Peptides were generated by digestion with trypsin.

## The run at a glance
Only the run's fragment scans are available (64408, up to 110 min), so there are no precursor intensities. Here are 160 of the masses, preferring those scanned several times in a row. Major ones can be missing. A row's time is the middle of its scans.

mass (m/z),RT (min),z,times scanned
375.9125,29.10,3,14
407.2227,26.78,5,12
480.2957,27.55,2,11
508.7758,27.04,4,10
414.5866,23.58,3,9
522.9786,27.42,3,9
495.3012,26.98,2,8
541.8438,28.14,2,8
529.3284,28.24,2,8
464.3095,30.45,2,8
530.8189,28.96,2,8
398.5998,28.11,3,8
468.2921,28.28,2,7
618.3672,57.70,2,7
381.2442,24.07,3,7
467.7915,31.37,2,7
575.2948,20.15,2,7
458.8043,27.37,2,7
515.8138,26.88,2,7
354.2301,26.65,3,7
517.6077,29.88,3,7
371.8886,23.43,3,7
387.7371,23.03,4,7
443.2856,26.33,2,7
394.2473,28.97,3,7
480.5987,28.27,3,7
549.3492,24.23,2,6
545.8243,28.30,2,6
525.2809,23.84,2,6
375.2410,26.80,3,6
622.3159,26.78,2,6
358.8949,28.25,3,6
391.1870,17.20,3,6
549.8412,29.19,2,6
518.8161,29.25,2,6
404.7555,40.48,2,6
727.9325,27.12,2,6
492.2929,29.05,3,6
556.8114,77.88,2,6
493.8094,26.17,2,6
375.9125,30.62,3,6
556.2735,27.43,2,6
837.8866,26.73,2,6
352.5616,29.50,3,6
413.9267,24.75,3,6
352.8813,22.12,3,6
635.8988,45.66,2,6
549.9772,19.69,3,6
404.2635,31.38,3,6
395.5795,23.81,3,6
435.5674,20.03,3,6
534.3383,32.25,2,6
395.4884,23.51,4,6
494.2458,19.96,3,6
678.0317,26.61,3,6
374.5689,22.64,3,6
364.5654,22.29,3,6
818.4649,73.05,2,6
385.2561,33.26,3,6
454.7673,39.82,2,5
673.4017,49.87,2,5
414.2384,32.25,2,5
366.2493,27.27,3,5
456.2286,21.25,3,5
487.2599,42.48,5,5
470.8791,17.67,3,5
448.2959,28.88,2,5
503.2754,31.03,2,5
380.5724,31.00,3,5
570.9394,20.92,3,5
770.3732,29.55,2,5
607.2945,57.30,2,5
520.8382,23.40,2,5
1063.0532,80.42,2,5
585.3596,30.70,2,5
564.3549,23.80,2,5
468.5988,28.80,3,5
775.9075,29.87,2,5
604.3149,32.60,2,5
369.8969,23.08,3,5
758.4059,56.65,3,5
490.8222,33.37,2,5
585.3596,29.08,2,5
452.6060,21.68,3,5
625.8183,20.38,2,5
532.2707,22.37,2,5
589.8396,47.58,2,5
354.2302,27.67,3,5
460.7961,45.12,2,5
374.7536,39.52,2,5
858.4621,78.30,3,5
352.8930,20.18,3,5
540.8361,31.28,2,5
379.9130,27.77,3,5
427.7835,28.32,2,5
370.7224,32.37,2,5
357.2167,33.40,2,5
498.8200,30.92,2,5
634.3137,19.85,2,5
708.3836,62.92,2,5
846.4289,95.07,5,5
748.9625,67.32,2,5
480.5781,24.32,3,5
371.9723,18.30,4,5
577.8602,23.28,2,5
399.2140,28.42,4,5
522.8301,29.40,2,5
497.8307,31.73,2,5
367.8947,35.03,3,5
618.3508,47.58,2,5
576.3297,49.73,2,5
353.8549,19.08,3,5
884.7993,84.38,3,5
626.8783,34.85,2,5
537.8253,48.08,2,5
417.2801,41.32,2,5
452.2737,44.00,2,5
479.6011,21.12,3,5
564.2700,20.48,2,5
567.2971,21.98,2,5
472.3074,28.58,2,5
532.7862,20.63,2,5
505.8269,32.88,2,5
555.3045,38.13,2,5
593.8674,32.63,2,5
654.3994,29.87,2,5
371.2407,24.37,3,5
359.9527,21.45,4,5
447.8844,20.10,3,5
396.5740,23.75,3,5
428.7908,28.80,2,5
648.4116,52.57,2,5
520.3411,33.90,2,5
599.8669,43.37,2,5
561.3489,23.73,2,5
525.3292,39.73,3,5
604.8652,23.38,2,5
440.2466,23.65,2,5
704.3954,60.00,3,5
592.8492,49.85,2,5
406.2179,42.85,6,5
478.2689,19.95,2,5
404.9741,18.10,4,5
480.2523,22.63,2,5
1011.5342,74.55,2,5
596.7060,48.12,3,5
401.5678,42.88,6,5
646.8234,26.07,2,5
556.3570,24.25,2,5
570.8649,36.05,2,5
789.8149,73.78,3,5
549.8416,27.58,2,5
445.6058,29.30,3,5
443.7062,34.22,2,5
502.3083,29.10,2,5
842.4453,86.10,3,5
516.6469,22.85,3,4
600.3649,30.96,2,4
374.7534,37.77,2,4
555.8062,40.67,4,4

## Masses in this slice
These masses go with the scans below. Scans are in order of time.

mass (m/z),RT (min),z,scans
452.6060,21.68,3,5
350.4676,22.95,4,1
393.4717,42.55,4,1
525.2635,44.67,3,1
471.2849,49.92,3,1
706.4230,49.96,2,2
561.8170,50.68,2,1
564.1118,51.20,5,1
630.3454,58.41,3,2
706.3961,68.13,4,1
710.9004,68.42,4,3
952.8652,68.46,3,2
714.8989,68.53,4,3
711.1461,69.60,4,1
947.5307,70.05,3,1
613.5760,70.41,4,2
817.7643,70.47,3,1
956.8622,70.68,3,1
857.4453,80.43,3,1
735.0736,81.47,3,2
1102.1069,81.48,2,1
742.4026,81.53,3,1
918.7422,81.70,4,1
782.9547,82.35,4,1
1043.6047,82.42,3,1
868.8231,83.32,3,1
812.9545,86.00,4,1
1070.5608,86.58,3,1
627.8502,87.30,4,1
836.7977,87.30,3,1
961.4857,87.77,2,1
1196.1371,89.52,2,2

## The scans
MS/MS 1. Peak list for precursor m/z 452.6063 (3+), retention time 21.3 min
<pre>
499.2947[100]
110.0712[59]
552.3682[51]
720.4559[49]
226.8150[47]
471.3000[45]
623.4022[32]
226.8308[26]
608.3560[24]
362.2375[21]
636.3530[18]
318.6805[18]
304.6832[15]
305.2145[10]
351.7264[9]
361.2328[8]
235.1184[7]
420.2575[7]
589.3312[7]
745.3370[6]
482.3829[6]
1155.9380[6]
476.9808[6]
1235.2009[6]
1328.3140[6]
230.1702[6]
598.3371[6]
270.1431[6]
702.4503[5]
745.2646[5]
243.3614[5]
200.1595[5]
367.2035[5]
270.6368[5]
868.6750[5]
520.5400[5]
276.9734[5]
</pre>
Annotated peaks:
- 110.07: imm H
- 235.12: int HP
- 270.14: int PAT
- 305.21: whole tag
- 318.68: b3++
- 351.73: y4-H2O++
- 362.24: b1
- 367.20: b4++
- 420.26: y5-H2O++
- 471.30: a2
- 499.29: b2
- 552.37: y2
- 608.36: a3
- 623.40: y3
- 636.35: b3
- 702.45: y4-H2O
- 720.46: y4
Top candidate: (+304.21)-GHHPATK(+304.21)
Posterior probability: 99%
Other possibilities: n/a

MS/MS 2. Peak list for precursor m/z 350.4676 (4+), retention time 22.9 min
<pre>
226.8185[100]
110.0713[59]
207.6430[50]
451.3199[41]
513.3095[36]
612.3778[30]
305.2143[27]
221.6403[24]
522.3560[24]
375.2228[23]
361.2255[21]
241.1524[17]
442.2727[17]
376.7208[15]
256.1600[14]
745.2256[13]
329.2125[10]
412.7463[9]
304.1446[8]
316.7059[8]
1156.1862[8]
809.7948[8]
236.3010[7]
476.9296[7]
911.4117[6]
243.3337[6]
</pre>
Annotated peaks: no assignments
Top candidate: unassigned

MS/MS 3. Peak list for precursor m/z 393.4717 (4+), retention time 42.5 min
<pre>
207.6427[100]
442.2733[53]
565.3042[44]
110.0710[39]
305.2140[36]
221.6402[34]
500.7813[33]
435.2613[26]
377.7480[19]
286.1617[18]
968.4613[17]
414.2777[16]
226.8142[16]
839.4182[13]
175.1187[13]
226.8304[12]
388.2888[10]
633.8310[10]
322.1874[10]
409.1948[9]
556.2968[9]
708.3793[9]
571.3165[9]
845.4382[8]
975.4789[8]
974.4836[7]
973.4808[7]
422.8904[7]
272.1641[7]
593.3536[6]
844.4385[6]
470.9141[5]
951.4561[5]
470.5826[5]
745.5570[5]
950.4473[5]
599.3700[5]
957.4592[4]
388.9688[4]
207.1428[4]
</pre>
Annotated peaks:
- 110.07: imm H
- 175.12: y1
- 221.64: b1++
- 286.16: b2++
- 305.21: whole tag
- 322.19: y2
- 377.75: y3++
- 388.97: p-H2O++++
- 409.19: b4++
- 414.28: a1
- 435.26: y4++
- 442.27: b1
- 500.78: y5++
- 556.30: y6-H2O++
- 565.30: y6++
- 571.32: b2
Top candidate: (+304.21)-HEMDK(+304.21)FR
Posterior probability: 99%
Other possibilities: n/a

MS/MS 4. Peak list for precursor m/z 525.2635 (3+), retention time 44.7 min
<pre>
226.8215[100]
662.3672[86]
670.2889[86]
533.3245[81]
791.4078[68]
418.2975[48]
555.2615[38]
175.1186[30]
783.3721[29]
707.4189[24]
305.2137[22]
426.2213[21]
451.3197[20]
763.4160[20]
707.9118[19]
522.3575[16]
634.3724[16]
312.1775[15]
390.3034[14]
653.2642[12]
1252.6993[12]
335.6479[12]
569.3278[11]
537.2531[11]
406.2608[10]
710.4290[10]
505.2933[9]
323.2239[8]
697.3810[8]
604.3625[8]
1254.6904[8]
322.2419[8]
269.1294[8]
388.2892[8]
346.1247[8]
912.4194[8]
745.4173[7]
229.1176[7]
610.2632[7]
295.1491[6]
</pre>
Annotated peaks:
- 175.12: y1
- 229.12: int LD
- 269.13: y4-H2O++
- 295.15: y2-NH3
- 305.21: whole tag
- 312.18: y2
- 335.65: y5++
- 390.30: a1
- 418.30: b1
- 426.22: y3
- 533.32: b2
- 537.25: y4-H2O
- 555.26: y4
- 634.37: a3
- 653.26: y5-NH3
- 662.37: b3
- 670.29: y5
- 763.42: a4
- 783.37: y6
- 791.41: b4
- 912.42: y7
Top candidate: (+304.21)-IDEELDENHR
Posterior probability: 99%
Other possibilities: n/a

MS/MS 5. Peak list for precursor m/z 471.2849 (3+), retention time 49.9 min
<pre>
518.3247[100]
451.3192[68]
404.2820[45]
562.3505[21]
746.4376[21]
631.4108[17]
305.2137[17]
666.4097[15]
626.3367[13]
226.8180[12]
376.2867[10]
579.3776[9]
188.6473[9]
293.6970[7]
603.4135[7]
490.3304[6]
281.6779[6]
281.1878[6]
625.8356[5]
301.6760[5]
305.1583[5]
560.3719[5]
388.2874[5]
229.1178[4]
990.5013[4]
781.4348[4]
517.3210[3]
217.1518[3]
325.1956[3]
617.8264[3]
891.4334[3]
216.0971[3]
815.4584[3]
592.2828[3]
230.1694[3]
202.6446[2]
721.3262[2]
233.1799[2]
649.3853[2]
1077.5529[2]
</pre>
Annotated peaks:
- 216.10: int SQ
- 229.12: int LD
- 281.68: y2-NH3++
- 305.21: whole tag
- 325.20: y3-NH3++
- 376.29: a1
- 404.28: b1
- 451.32: y1
- 490.33: a2
- 518.32: b2
- 562.35: y2-NH3
- 579.38: y2
- 603.41: a3
- 631.41: b3
- 649.39: y3-NH3
- 666.41: y3
- 746.44: b4
- 781.43: y4
- 815.46: b5-H2O
Top candidate: (+304.21)-VNLDSQK(+304.21)
Posterior probability: 99%
Other possibilities: n/a

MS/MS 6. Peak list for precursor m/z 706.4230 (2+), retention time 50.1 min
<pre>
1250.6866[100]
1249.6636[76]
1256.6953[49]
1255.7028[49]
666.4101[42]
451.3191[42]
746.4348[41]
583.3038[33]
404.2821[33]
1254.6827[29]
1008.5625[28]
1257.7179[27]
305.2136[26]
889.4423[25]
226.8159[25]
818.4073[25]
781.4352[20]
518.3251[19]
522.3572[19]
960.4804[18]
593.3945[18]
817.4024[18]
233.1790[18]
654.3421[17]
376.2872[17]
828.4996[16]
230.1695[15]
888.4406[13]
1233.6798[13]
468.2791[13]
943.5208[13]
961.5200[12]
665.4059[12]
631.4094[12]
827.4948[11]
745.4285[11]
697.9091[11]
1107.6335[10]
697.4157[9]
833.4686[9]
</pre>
The same neutral mass as scan 5, at another charge and at about the same time. Recurring here: that scan's b1, b2, b3, b4, y1, y3 and y4.
Annotated peaks:
- 305.21: whole tag
- 376.29: a1
- 404.28: b1
- 451.32: y1
- 518.33: b2
- 631.41: b3
- 666.41: y3
- 697.42: p-H2O++
- 697.91: p-NH3++
- 746.43: b4
- 781.44: y4
- 833.47: b5
- 943.52: b6-H2O
- 961.52: b6
- 1008.56: y6
Top candidate: (+304.21)-VNLDSQK(+304.21)
Posterior probability: 99%
Other possibilities: n/a
Likely co-fragmented peptide: (+304.21)-YDAYAAK(+304.21)/2 at m/z 705.40, with y2 522.36, b2 583.30, y3 593.39, b3 654.34, b4 817.40, y5 827.49, b5 888.44

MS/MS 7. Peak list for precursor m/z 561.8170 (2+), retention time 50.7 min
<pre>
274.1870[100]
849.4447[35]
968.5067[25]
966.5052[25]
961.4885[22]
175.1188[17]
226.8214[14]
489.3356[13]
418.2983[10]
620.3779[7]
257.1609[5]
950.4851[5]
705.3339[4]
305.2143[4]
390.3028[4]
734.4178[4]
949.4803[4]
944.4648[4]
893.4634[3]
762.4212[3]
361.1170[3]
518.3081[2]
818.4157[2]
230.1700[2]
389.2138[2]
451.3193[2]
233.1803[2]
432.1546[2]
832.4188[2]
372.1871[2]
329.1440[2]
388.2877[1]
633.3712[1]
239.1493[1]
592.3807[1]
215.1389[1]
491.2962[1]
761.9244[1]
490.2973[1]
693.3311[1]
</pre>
Annotated peaks:
- 175.12: y1
- 257.16: y2-NH3
- 274.19: y2
- 305.21: whole tag
- 329.14: int NDV
- 361.12: int MND
- 372.19: y3-NH3
- 389.21: y3
- 390.30: a1
- 418.30: b1
- 432.15: int AMND
- 489.34: b2
- 592.38: a3
- 620.38: b3
- 705.33: y6
- 734.42: b4
- 832.42: b5-NH3
- 849.44: b5
Top candidate: (+304.21)-LAMNDVR
Posterior probability: 99%
Other possibilities: n/a

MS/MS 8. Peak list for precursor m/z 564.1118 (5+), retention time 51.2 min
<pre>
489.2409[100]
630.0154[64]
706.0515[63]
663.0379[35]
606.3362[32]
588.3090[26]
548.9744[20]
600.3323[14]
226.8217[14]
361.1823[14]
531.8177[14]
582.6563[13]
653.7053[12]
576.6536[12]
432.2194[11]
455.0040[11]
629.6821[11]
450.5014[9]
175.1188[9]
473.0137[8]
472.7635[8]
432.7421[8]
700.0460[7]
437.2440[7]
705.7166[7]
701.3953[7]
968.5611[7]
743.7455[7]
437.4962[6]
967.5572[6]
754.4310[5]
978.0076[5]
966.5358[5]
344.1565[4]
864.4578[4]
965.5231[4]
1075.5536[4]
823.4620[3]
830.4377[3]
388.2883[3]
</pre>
Annotated peaks:
- 175.12: y1
- 344.16: y3-NH3
- 361.18: y3
- 432.22: y4
- 489.24: y5
- 548.97: b8+++
- 582.66: b9+++
- 588.31: y6
- 606.34: b10+++
- 630.02: b11+++
- 663.04: b12+++
- 701.40: y7
- 706.05: b13+++
- 743.75: b14+++
- 754.43: b7++
- 823.46: b4
- 830.44: y8
- 1075.55: b6
Top candidate: (+304.21)-YIQNHDK(+304.21)HTAAVELVGAGER
Posterior probability: 99%
Other possibilities: n/a

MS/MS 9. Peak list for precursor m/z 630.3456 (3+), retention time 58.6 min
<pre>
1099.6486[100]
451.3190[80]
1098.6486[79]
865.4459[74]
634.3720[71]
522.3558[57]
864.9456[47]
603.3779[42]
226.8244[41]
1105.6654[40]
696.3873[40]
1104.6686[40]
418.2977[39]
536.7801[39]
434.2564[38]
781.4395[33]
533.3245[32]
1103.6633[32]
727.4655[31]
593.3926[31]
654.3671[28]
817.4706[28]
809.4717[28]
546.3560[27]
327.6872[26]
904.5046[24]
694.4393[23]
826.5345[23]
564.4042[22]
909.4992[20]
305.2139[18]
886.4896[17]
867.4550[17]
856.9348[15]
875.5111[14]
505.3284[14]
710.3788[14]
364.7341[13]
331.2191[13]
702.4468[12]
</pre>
Annotated peaks:
- 305.21: whole tag
- 327.69: y5++
- 331.22: y2
- 418.30: b1
- 536.78: y9++
- 546.36: b2
- 603.38: b3
- 654.37: y5
- 702.45: b4
- 817.47: b5
- 886.49: b6-H2O
- 904.50: b6
Top candidate: (+304.21)-LQGVDSVMTPPERR
Posterior probability: 99%
Other possibilities: n/a

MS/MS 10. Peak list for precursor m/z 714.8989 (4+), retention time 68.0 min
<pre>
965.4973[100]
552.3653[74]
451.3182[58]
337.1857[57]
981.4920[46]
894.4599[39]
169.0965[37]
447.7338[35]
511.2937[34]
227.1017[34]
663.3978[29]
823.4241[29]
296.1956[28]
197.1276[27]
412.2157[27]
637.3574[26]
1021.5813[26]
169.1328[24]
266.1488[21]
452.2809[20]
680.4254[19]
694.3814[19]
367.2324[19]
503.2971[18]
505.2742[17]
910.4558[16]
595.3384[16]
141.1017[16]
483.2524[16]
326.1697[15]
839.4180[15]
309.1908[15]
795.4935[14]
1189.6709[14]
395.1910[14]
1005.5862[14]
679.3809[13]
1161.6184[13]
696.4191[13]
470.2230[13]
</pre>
Annotated peaks:
- 141.10: int AP-CO
- 169.10: int AP
- 169.13: int PV-CO
- 197.13: int PV
- 266.15: int PAP
- 296.20: int PVV
- 337.19: int APAP
- 367.23: int APVV
- 451.32: y1
- 452.28: b1
- 470.22: int P(+15.99)EVQ
- 505.27: int PAPAPA
- 511.29: y6++
- 552.37: y2
- 595.34: y8++
- 637.36: b3
- 663.40: y3-NH3
- 679.38: y10++
- 680.43: y3
- 694.38: b4
- 823.42: b5
- 894.46: b6
- 965.50: b7
- 1021.58: y6
- 1161.62: b9
- 1189.67: y8
Top candidate: (+304.21)-FGQGEAAPVVAPAPAPAP(+15.99)EVQTK(+304.21)
Posterior probability: 35%
Other possibilities: (+304.21)-FGQGEAAPVVAPAPAP(+15.99)APEVQTK(+304.21) (prob. 30%)

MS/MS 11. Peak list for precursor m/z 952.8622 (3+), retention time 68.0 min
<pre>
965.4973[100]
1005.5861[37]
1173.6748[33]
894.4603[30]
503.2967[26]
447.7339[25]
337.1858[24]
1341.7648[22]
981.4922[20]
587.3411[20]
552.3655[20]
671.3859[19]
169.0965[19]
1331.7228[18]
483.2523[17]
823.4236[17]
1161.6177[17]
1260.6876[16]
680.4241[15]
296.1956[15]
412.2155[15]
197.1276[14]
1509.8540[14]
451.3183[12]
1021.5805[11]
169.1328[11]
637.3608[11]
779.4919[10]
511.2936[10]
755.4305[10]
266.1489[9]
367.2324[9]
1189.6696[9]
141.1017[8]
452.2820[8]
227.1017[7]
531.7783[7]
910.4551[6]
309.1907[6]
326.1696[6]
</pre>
Annotated peaks: no assignments
Top candidate: unassigned

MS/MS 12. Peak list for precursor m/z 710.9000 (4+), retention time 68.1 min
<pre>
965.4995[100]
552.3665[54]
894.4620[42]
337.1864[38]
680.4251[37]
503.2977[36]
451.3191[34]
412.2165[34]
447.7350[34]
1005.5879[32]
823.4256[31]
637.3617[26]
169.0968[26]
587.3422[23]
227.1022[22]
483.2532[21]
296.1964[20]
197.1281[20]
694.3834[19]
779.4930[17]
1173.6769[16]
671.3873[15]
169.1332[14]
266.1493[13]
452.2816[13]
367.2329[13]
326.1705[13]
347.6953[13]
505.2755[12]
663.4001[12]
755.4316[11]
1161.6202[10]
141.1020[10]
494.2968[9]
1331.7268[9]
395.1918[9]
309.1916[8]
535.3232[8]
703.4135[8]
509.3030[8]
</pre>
Annotated peaks:
- 141.10: int AP-CO
- 169.10: int AP
- 169.13: int PV-CO
- 197.13: int PV
- 227.10: int PE
- 266.15: int PAP
- 296.20: int PVV
- 326.17: int PEV
- 337.19: int APAP
- 367.23: int APVV
- 395.19: int PAPE
- 451.32: y1
- 452.28: b1
- 494.30: y6-H2O++
- 503.30: y6++
- 505.28: int PAPAPA
- 509.30: b2
- 535.32: int PVVAPA
- 552.37: y2
- 587.34: y8++
- 637.36: b3
- 663.40: y3-NH3
- 671.39: y10++
- 680.43: y3
- 694.38: b4
- 755.43: y12++
- 779.49: y4
- 823.43: b5
- 894.46: b6
- 965.50: b7
- 1005.59: y6
- 1161.62: b9
- 1173.68: y8
- 1331.73: b11
Top candidate: (+304.21)-FGQGEAAPVVAPAPAPAPEVQTK(+304.21)
Posterior probability: 99%
Other possibilities: n/a

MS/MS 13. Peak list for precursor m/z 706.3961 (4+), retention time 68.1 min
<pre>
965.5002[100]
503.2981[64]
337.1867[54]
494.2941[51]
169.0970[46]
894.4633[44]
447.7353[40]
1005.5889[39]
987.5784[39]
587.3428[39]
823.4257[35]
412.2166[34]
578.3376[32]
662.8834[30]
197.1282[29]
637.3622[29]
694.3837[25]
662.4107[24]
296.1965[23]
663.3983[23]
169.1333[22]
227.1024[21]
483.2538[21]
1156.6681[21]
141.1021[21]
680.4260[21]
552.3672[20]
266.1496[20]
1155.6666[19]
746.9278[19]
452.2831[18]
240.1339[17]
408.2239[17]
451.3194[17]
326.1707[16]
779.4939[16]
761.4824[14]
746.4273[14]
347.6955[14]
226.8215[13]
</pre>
Annotated peaks: no assignments
Top candidate: no peptide assigned

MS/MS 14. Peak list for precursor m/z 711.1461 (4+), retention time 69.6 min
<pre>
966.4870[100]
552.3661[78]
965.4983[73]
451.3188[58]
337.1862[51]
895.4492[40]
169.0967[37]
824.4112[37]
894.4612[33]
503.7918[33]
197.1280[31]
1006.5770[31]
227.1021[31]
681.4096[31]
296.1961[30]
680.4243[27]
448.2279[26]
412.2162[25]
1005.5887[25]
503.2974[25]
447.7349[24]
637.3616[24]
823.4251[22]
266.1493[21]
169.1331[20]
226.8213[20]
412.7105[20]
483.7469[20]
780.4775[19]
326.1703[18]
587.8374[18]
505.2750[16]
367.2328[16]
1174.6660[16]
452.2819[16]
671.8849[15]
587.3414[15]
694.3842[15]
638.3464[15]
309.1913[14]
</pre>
Relative to scan 12, this peptide measures about 0.98 Da heavier. The peaks in common include that scan's b1, b3, b4, b5, b6, b7, y1 and y2. Shifted by that mass, divided by the ion's charge: scan 12's y3 to 681.41, y4 to 780.48, y6 to 1006.58, y6++ to 503.79, y8 to 1174.67.
Annotated peaks:
- 169.10: int AP
- 169.13: int PV-CO
- 197.13: int PV
- 227.10: int PE
- 266.15: int PAP
- 296.20: int PVV
- 326.17: int PEV
- 337.19: int APAP
- 367.23: int APVV
- 451.32: y1
- 452.28: b1
- 503.79: y6++
- 505.28: int PAPAPA
- 552.37: y2
- 587.84: y8++
- 637.36: b3
- 671.88: y10++
- 681.41: y3
- 694.38: b4
- 780.48: y4
- 823.43: b5
- 894.46: b6
- 965.50: b7
- 1006.58: y6
- 1174.67: y8
Top candidate: (+304.21)-FGQGEAAPVVAPAPAPAPEVQ(+0.98)TK(+304.21)
Posterior probability: 95%
Other possibilities: n/a

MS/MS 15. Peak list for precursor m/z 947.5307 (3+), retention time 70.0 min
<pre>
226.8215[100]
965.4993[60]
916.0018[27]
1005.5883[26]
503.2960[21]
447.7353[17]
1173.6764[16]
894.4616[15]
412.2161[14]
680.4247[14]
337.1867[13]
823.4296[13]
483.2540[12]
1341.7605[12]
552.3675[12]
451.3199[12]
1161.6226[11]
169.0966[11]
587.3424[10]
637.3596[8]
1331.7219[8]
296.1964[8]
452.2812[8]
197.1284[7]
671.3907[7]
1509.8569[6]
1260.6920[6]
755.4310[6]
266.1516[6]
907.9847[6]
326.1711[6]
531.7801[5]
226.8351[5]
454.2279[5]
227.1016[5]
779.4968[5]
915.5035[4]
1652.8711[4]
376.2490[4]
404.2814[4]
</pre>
Same neutral mass as scan 12, at another charge, but 2 min later. Recurring here: scan 12's y3, y4, y6, y6++, y8, y8++, y10++ and y12++.
Annotated peaks:
- 169.10: int AP
- 197.13: int PV
- 227.10: int PE
- 266.15: int PAP
- 296.20: int PVV
- 326.17: int PEV
- 337.19: int APAP
- 451.32: y1
- 452.28: b1
- 454.23: int PEVQ
- 503.30: y6++
- 552.37: y2
- 587.34: y8++
- 637.36: b3
- 671.39: y10++
- 680.42: y3
- 755.43: y12++
- 779.50: y4
- 823.43: b5
- 894.46: b6
- 965.50: b7
- 1005.59: y6
- 1161.62: b9
- 1173.68: y8
- 1260.69: b10
- 1331.72: b11
- 1341.76: y10
- 1509.86: y12
Top candidate: (+304.21)-FGQGEAAPVVAPAPAPAPEVQTK(+304.21)
Posterior probability: 99%
Other possibilities: n/a

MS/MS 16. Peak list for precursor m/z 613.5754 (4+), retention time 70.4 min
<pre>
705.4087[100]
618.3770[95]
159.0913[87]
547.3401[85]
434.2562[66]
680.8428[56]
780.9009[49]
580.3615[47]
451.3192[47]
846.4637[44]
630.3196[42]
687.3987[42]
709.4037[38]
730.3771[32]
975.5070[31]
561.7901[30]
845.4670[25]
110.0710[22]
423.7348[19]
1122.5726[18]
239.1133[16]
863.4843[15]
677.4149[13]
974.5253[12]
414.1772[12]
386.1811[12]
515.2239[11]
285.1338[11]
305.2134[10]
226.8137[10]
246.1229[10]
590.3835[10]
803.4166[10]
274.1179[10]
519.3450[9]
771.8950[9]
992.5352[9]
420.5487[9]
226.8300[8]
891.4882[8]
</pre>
Annotated peaks:
- 110.07: imm H
- 159.09: imm W
- 239.11: int TH
- 246.12: int SW-CO
- 274.12: int SW
- 285.13: int HF
- 305.21: whole tag
- 386.18: int THF
- 414.18: int HFE
- 420.55: y7+++
- 423.73: y4++
- 434.26: b1
- 451.32: y1
- 515.22: int THFE
- 519.35: a2
- 547.34: b2
- 561.79: y6++
- 580.36: y2
- 590.38: a3
- 618.38: b3
- 630.32: y7++
- 677.41: a4
- 680.84: y8++
- 687.40: b4-H2O
- 705.41: b4
- 709.40: y3
- 730.38: y9++
- 771.90: y10-H2O++
- 780.90: y10++
- 803.42: b11++
- 846.46: y4
- 891.49: b5
- 974.53: b6-H2O
- 975.51: y5
- 992.54: b6
- 1122.57: y6
Top candidate: (+304.21)-ELASWTVTHFEHEEK(+304.21)
Posterior probability: 99%
Other possibilities: n/a

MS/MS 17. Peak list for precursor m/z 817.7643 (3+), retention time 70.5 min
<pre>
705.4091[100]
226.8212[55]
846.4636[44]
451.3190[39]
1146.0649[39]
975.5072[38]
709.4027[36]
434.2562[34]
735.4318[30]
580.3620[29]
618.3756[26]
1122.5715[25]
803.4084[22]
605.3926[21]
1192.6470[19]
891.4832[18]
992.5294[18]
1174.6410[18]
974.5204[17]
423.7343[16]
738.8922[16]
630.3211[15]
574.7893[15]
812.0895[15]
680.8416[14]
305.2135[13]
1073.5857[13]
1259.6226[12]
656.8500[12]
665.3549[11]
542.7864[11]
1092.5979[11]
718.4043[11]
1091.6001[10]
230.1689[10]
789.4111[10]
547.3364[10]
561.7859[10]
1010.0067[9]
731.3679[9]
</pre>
Same neutral mass as scan 16, at another charge and at about the same time. Recurring here: that scan's y3, y4, y4++, y5, y6, y6++, y7++ and y8++.
Annotated peaks:
- 305.21: whole tag
- 423.73: y4++
- 434.26: b1
- 451.32: y1
- 547.34: b2
- 561.79: y6++
- 580.36: y2
- 618.38: b3
- 630.32: y7++
- 665.35: b9++
- 680.84: y8++
- 705.41: b4
- 709.40: y3
- 738.89: b10++
- 803.41: b11++
- 812.09: p-NH3+++
- 846.46: y4
- 891.48: b5
- 974.52: b6-H2O
- 975.51: y5
- 992.53: b6
- 1073.59: b7-H2O
- 1091.60: b7
- 1092.60: b7 13C
- 1122.57: y6
- 1174.64: b8-H2O
- 1192.65: b8
- 1259.62: y7
Top candidate: (+304.21)-ELASWTVTHFEHEEK(+304.21)
Posterior probability: 99%
Other possibilities: n/a

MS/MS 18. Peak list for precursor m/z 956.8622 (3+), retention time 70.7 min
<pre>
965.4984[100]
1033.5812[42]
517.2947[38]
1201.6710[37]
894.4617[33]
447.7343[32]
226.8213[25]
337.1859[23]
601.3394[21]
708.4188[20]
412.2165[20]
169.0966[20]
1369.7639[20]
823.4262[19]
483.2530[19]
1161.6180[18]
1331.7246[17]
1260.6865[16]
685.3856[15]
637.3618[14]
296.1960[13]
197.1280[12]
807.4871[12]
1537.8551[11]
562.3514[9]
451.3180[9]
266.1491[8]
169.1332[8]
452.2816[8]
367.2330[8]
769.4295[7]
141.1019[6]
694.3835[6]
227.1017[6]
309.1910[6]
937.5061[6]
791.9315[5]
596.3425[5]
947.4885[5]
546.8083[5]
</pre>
Compared with scan 12, this peptide measures about 27.99 Da heavier. Recurring here: scan 12's b3, b4, b5, b6, b7, b9, b11 and y1. Shifted by that mass, divided by the ion's charge: that scan's y3 to 708.42, y4 to 807.49, y6 to 1033.58, y6++ to 517.29, y8 to 1201.67.
Annotated peaks:
- 141.10: int AP-CO
- 169.10: int AP
- 169.13: int PV-CO
- 197.13: int PV
- 227.10: int PE
- 266.15: int PAP
- 296.20: int PVV
- 337.19: int APAP
- 367.23: int APVV
- 451.32: y1
- 452.28: b1
- 517.29: y6++
- 562.35: y2-H2O
- 601.34: y8++
- 637.36: b3
- 685.39: y10++
- 694.38: b4
- 708.42: y3
- 769.43: y12++
- 807.49: y4
- 823.43: b5
- 894.46: b6
- 937.51: a7
- 947.49: b7-H2O
- 965.50: b7
- 1033.58: y6
- 1161.62: b9
- 1201.67: y8
- 1260.69: b10
- 1331.72: b11
- 1369.76: y10
- 1537.86: y12
Top candidate: (+304.21)-FGQGEAAPVVAPAPAPAPEVQT(+27.99)K(+304.21)
Posterior probability: 90%
Other possibilities: n/a

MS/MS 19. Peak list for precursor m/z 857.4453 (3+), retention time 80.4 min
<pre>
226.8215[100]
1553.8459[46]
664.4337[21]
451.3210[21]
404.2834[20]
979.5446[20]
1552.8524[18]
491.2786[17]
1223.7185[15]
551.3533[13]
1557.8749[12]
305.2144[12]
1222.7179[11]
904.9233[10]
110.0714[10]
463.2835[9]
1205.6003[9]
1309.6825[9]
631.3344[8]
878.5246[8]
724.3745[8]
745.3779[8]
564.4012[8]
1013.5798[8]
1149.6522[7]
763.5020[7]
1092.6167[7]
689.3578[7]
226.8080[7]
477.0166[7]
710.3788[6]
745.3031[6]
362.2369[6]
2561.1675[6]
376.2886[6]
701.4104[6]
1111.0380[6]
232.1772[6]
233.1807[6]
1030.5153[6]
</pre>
Annotated peaks:
- 110.07: imm H
- 305.21: whole tag
- 376.29: a1
- 404.28: b1
- 451.32: y1
- 551.35: b2
- 631.33: y8++
- 664.43: b3
- 763.50: y4
- 878.52: y5
- 979.54: b6
- 1149.65: b8
- 1309.68: b9
Top candidate: (+304.21)-VFIAEDLGC(+57.02)HMDDVNVK(+304.21)
Posterior probability: 99%
Other possibilities: n/a

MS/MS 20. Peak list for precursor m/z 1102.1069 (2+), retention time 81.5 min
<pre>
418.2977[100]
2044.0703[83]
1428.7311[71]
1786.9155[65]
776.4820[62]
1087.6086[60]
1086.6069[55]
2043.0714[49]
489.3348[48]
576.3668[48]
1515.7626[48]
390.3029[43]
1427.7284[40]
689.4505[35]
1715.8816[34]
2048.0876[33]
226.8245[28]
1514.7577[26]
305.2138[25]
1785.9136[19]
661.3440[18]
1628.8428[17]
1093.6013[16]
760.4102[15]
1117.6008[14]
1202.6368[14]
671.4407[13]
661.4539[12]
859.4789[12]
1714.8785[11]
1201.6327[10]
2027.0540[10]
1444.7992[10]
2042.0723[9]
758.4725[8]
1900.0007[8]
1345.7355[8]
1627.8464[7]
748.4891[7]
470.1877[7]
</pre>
Annotated peaks:
- 305.21: whole tag
- 390.30: a1
- 418.30: b1
- 470.19: int PEDQ
- 489.33: b2
- 576.37: b3
- 661.34: y5
- 661.45: a4
- 671.44: b4-H2O
- 689.45: b4
- 748.49: a5
- 758.47: b5-H2O
- 760.41: y6
- 776.48: b5
- 859.48: y7
- 1086.61: y9
- 1087.61: y9 13C
- 1093.60: p-NH3++
- 1117.60: b8
- 1201.63: y10
- 1202.64: y10 13C
- 1427.73: y12
- 1514.76: y13
- 1627.85: y14
- 1714.88: y15
- 1785.91: y16
Top candidate: (+304.21)-IASLSPEDQVVVMQNLR
Posterior probability: 99%
Other possibilities: n/a

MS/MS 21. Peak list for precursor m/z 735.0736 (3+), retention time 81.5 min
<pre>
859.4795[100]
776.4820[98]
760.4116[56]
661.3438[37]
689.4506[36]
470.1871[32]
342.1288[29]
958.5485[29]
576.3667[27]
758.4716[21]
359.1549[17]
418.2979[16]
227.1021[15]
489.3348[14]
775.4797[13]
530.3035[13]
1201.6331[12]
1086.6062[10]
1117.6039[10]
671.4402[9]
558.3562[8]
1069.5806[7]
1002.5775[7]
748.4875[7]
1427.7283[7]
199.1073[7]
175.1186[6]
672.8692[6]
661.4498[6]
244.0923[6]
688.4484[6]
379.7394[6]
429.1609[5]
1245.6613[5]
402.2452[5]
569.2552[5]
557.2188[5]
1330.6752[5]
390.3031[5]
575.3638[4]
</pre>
The same neutral mass as scan 20, at another charge and at about the same time. Recurring here: that scan's b5, b8, y5, y6, y7, y9, y10 and y12.
Annotated peaks:
- 175.12: y1
- 199.11: int PE-CO
- 227.10: int PE
- 244.09: int DQ
- 342.13: int PED
- 390.30: a1
- 402.25: y3
- 418.30: b1
- 429.16: int SPED
- 470.19: int PEDQ
- 489.33: b2
- 530.30: y4
- 558.36: b3-H2O
- 569.26: int PEDQV
- 576.37: b3
- 661.34: y5
- 671.44: b4-H2O
- 689.45: b4
- 748.49: a5
- 758.47: b5-H2O
- 760.41: y6
- 776.48: b5
- 859.48: y7
- 958.55: y8
- 1002.58: b7
- 1069.58: y9-NH3
- 1086.61: y9
- 1117.60: b8
- 1201.63: y10
- 1245.66: b9
- 1330.68: y11
- 1427.73: y12
Top candidate: (+304.21)-IASLSPEDQVVVMQNLR
Posterior probability: 99%
Other possibilities: n/a

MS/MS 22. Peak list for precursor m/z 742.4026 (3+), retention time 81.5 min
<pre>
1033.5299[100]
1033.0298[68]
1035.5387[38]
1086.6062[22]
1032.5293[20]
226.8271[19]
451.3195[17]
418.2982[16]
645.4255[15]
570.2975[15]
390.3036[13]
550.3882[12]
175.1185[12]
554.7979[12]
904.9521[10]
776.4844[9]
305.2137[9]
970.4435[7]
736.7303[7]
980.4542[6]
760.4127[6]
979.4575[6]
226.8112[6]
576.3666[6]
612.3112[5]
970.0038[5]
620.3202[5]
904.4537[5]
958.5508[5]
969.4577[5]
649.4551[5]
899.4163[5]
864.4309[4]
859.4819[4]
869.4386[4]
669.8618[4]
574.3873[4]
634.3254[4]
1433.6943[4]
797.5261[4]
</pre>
Compared with scan 20, this peptide measures about 21.99 Da heavier. Recurring here: that scan's b1, b3, b5, y6, y7 and y9.
Annotated peaks:
- 175.12: y1
- 305.21: whole tag
- 390.30: a1
- 418.30: b1
- 576.37: b3
- 612.31: y10++
- 736.73: p-NH3+++
- 760.41: y6
- 776.48: b5
- 859.48: y7
- 904.45: y16++
- 904.95: y16++ 13C
- 958.55: y8
- 1086.61: y9
Top candidate: (+304.21)-IASLSPEDQVVVMQNLR, carrying a sodium ion in place of a proton (+21.982 Da) at an undetermined site
Posterior probability: 90%
Other possibilities: n/a

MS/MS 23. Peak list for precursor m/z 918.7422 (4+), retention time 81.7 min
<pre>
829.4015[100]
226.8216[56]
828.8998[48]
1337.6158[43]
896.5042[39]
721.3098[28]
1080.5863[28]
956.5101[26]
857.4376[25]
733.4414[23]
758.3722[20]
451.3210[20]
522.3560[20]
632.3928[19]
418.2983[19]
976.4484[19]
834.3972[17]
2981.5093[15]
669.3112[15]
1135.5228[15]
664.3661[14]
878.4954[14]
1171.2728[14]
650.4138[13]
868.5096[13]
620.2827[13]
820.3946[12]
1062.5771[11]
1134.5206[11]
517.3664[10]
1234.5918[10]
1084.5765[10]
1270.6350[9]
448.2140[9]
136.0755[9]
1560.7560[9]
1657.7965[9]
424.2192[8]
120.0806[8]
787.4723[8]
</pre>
Annotated peaks:
- 418.30: b1
- 451.32: y1
- 522.36: y2
- 650.41: y3
- 664.37: b3
- 787.47: y4
- 878.50: b5
Top candidate: (+304.21)-LMDLTTLNDDDTDEK(+304.21)VIALC(+57.02)HQAK(+304.21)
Posterior probability: 90%
Other possibilities: n/a

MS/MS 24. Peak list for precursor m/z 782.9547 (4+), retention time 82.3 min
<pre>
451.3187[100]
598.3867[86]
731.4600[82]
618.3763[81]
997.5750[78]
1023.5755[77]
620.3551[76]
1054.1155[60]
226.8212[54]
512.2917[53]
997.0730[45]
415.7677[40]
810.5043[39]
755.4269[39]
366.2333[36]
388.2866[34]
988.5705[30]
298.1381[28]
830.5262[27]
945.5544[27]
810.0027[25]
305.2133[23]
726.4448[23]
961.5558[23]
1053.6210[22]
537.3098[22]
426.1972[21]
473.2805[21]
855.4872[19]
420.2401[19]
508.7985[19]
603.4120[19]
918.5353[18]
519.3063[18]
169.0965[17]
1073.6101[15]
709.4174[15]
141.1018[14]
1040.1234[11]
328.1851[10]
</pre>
Annotated peaks:
- 141.10: int PA-CO
- 169.10: int PA
- 298.14: int PAE
- 305.21: whole tag
- 328.19: int LVD
- 420.24: b1
- 426.20: int PAEQ
- 451.32: y1
- 512.29: y6++
- 519.31: b2
- 598.39: y2
- 603.41: int GLK(+304.21)
- 618.38: b3
- 709.42: y3-NH3
- 726.44: y3
- 731.46: b4
- 810.00: b10++
- 810.50: b10++ 13C
- 830.53: b5
- 855.49: y4
- 945.55: b6
- 961.56: b13++
- 997.07: b14++
- 997.58: b14++ 13C
- 1023.58: y6
- 1053.62: b15++
- 1073.61: b8
Top candidate: (+304.21)-DVVLVDAGLK(+304.21)SESAIPAEQFK(+304.21)
Posterior probability: 99%
Other possibilities: n/a

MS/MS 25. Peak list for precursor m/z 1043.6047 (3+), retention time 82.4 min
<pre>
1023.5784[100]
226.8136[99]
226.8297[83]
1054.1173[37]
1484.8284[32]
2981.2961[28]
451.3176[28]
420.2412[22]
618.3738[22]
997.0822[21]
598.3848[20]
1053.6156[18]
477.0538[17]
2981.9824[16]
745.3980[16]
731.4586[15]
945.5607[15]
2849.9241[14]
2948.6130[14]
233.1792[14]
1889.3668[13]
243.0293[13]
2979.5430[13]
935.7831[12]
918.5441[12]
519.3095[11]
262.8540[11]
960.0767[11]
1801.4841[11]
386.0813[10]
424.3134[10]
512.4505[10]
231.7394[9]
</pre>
Same neutral mass as scan 24, at another charge and at about the same time. The peaks in common include scan 24's b3, b4, b6, b14++, b15++, y1, y2 and y6.
Annotated peaks:
- 420.24: b1
- 451.32: y1
- 519.31: b2
- 598.38: y2
- 618.37: b3
- 731.46: b4
- 945.56: b6
- 997.08: b14++
- 1023.58: y6
- 1053.62: b15++
- 1054.12: b15++ 13C
Top candidate: (+304.21)-DVVLVDAGLK(+304.21)SESAIPAEQFK(+304.21)
Posterior probability: 90%
Other possibilities: n/a

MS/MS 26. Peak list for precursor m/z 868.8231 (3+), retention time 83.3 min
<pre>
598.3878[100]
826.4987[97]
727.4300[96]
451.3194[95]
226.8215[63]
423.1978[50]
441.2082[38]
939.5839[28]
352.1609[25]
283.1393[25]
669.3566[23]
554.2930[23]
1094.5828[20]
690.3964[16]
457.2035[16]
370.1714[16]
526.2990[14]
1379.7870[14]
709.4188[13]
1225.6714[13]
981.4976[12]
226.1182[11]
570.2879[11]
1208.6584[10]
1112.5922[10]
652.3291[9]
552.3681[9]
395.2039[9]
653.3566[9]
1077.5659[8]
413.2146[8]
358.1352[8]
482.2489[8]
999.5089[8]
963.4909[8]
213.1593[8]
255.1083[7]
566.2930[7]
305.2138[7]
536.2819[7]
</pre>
Annotated peaks:
- 213.16: b2
- 226.12: int PAG
- 283.14: int PAGG
- 305.21: whole tag
- 358.14: int NEN
- 370.17: int PAGGS
- 441.21: int PAGGSA
- 451.32: y1
- 457.20: int VNEN
- 570.29: b5
- 598.39: y2
- 652.33: b6-NH3
- 669.36: b6
- 690.40: y11++
- 709.42: y3-H2O
- 727.43: y3
- 826.50: y4
- 939.58: y5
- 981.50: b9-H2O
- 999.51: b9
- 1094.58: b10-H2O
- 1112.59: b10
- 1208.66: b11-NH3
- 1225.67: b11
- 1379.79: y11
Top candidate: LVNENVQTTLIPAGGSAIVEFK(+304.21)
Posterior probability: 99%
Other possibilities: n/a

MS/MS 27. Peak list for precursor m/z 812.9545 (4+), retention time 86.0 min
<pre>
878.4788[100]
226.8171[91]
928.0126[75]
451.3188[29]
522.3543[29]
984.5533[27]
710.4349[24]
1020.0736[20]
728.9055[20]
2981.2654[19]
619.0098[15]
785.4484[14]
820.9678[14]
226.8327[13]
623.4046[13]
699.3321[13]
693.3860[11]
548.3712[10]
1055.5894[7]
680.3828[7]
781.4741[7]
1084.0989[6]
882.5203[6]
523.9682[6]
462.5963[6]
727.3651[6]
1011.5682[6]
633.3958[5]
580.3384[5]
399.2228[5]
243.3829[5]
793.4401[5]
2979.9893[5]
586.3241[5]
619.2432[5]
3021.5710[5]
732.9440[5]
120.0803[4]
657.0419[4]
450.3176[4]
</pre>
Annotated peaks:
- 399.22: int IADV
- 451.32: y1
- 522.35: y2
- 580.34: b8++
- 623.40: y3
- 693.39: b10++
- 710.43: y4
- 728.91: b11++
- 781.47: y5
- 785.45: b12++
- 820.97: b13++
- 878.48: b14++
- 882.52: y6
- 928.01: b15++
- 984.55: b16++
- 1011.57: y7
- 1020.07: b17++
- 1055.59: b18++
- 1084.10: b19++
Top candidate: (+304.21)-SLVVADRNPEAIADVIAAGAETASTAK(+304.21)
Posterior probability: 99%
Other possibilities: n/a

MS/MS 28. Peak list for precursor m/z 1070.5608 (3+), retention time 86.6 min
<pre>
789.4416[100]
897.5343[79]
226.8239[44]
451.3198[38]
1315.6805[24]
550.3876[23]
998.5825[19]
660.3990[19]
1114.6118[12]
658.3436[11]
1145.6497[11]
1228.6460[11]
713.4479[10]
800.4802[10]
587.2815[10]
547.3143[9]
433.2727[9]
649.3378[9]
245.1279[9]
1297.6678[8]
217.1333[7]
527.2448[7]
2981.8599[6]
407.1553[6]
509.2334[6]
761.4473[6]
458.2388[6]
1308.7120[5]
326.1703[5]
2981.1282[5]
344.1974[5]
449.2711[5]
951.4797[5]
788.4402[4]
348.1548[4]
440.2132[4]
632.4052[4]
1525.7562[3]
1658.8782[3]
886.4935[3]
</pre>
Annotated peaks:
- 217.13: int PF-CO
- 245.13: int PF
- 326.17: int PLD
- 344.20: int PFV
- 348.15: int PSY
- 407.16: int NEY
- 433.27: b1
- 440.21: int PLDN
- 449.27: y5++
- 451.32: y1
- 458.24: int PFVN
- 527.24: int PLDNS
- 547.31: b2
- 550.39: y2
- 587.28: int PFVNE
- 632.41: a3
- 660.40: b3
- 713.45: y3
- 761.45: a4
- 789.44: b4
- 800.48: y4
- 886.49: b5
- 897.53: y5
- 998.58: y6
- 1114.61: b7
- 1145.65: y7
- 1228.65: b8
- 1297.67: b9-H2O
- 1308.71: y8
- 1315.68: b9
- 1658.88: b12
Top candidate: (+304.21)-QNLEPLDNSPFVNEYFTPSYVK(+304.21)
Posterior probability: 99%
Other possibilities: n/a

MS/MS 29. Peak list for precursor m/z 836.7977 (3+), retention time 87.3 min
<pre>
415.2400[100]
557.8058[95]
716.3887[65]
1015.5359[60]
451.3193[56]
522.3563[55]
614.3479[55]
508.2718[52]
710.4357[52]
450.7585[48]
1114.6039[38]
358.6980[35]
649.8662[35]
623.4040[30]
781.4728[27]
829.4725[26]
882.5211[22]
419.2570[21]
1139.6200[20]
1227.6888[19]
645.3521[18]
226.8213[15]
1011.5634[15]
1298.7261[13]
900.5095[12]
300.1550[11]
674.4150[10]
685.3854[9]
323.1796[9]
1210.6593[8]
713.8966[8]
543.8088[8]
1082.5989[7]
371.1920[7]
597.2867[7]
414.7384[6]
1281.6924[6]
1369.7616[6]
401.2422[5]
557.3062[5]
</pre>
Compared with scan 27, this peptide measures about 740.42 Da lighter. Shared peaks include that scan's y1, y2, y3, y4, y5, y6 and y7.
Annotated peaks:
- 300.16: int IAD
- 371.19: int AIAD
- 419.26: b1
- 451.32: y1
- 522.36: y2
- 597.29: int PEAIAD
- 623.40: y3
- 645.35: b3
- 710.44: y4
- 716.39: b4
- 781.47: y5
- 829.47: b5
- 882.52: y6
- 900.51: b6
- 1011.56: y7
- 1015.54: b7
- 1082.60: y8
- 1114.60: b8
- 1139.62: y9
- 1210.66: y10
- 1227.69: b9
- 1281.69: y11
- 1298.73: b10
- 1369.76: b11
Top candidate: (+304.21)-NPEAIADVIAAGAETASTAK(+304.21)
Posterior probability: 99%
Other possibilities: n/a

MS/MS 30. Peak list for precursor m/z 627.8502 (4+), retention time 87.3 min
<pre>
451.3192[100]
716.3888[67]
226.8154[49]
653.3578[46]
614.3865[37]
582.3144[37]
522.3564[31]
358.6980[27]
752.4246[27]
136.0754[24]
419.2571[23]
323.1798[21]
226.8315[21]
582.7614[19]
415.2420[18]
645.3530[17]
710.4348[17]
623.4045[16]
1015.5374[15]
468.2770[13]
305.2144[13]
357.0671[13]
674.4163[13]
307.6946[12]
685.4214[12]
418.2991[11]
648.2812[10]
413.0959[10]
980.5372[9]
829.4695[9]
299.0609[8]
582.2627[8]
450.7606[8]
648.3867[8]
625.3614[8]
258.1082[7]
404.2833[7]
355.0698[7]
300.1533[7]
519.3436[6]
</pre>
The same neutral mass as scan 29, in a different charge state and at about the same time. The peaks in common include scan 29's b3, b4, b5, b7, y1, y2, y3 and y4.
Annotated peaks:
- 258.11: int GAE
- 300.15: int IAD
- 305.21: whole tag
- 419.26: b1
- 451.32: y1
- 522.36: y2
- 623.40: y3
- 645.35: b3
- 710.43: y4
- 716.39: b4
- 829.47: b5
- 1015.54: b7
Top candidate: (+304.21)-NPEAIADVIAAGAETASTAK(+304.21)
Posterior probability: 90%
Other possibilities: n/a

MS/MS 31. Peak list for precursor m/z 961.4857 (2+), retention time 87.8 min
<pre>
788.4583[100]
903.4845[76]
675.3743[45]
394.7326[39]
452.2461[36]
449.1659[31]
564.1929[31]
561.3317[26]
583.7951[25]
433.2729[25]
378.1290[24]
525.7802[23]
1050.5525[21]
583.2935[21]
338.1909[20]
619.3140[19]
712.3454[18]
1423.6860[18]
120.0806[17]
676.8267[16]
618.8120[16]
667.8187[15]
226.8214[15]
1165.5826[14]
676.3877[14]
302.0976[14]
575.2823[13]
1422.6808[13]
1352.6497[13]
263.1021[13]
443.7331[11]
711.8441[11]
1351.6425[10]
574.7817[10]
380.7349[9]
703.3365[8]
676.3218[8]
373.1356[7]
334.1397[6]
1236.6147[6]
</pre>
Annotated peaks: no assignments
Top candidate: unassigned

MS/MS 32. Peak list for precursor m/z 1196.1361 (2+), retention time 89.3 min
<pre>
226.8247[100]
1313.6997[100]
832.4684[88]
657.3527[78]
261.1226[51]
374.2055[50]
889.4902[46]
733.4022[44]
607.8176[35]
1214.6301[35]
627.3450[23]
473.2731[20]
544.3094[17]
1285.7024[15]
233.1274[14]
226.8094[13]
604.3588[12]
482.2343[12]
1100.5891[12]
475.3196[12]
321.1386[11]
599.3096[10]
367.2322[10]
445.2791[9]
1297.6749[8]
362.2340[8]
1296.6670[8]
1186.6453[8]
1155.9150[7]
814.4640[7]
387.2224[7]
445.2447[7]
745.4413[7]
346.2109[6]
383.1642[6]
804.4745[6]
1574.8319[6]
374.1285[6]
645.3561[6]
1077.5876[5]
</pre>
Annotated peaks:
- 233.13: int PY-CO
- 261.12: int PY
- 321.14: y3
- 362.23: b1
- 374.21: int PYI
- 383.16: int GPNN
- 387.22: int ATIT
- 473.27: int VPYI
- 475.32: b2
- 544.31: int PYIVA
- 604.36: b3
- 645.36: int PYIVAT
- 733.40: b4
- 804.47: a5
- 814.46: b5-H2O
- 832.47: b5
- 889.49: b6
- 1100.59: b8
- 1214.63: b9
- 1285.70: a10
- 1296.67: b10-NH3
- 1297.67: b10-NH3 13C
- 1313.70: b10
Top candidate: (+304.21)-GIEEVGPNNVPYIVATITSN
Posterior probability: 99%
Other possibilities: n/a

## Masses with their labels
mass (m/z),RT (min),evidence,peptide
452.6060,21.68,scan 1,(+304.21)-GHHPATK(+304.21)
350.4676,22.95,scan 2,no label
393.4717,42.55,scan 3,(+304.21)-HEMDK(+304.21)FR
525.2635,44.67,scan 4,(+304.21)-IDEELDENHR
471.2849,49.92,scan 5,(+304.21)-VNLDSQK(+304.21)
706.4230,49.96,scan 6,(+304.21)-VNLDSQK(+304.21)
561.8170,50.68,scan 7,(+304.21)-LAMNDVR
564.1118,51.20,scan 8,(+304.21)-YIQNHDK(+304.21)HTAAVELVGAGER
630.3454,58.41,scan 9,(+304.21)-LQGVDSVMTPPERR
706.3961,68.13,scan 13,no label
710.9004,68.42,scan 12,(+304.21)-FGQGEAAPVVAPAPAPAPEVQTK(+304.21)
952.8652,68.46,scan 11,no label
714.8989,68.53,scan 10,(+304.21)-FGQGEAAPVVAPAPAPAP(+15.99)EVQTK(+304.21) (only a guess)
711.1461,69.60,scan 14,(+304.21)-FGQGEAAPVVAPAPAPAPEVQ(+0.98)TK(+304.21)
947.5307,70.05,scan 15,(+304.21)-FGQGEAAPVVAPAPAPAPEVQTK(+304.21)
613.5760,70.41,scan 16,(+304.21)-ELASWTVTHFEHEEK(+304.21)
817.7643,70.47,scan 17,(+304.21)-ELASWTVTHFEHEEK(+304.21)
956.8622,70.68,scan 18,(+304.21)-FGQGEAAPVVAPAPAPAPEVQT(+27.99)K(+304.21)
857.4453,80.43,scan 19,(+304.21)-VFIAEDLGC(+57.02)HMDDVNVK(+304.21)
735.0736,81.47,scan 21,(+304.21)-IASLSPEDQVVVMQNLR
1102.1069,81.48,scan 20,(+304.21)-IASLSPEDQVVVMQNLR
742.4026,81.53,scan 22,"(+304.21)-IASLSPEDQVVVMQNLR, carrying a sodium ion in place of a proton (+21.982 Da) at an undetermined site"
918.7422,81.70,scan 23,(+304.21)-LMDLTTLNDDDTDEK(+304.21)VIALC(+57.02)HQAK(+304.21)
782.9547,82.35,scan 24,(+304.21)-DVVLVDAGLK(+304.21)SESAIPAEQFK(+304.21)
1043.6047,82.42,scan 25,(+304.21)-DVVLVDAGLK(+304.21)SESAIPAEQFK(+304.21)
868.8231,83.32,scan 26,LVNENVQTTLIPAGGSAIVEFK(+304.21)
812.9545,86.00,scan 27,(+304.21)-SLVVADRNPEAIADVIAAGAETASTAK(+304.21)
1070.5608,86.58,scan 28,(+304.21)-QNLEPLDNSPFVNEYFTPSYVK(+304.21)
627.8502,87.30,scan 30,(+304.21)-NPEAIADVIAAGAETASTAK(+304.21)
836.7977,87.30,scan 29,(+304.21)-NPEAIADVIAAGAETASTAK(+304.21)
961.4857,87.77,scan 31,no label
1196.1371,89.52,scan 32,(+304.21)-GIEEVGPNNVPYIVATITSN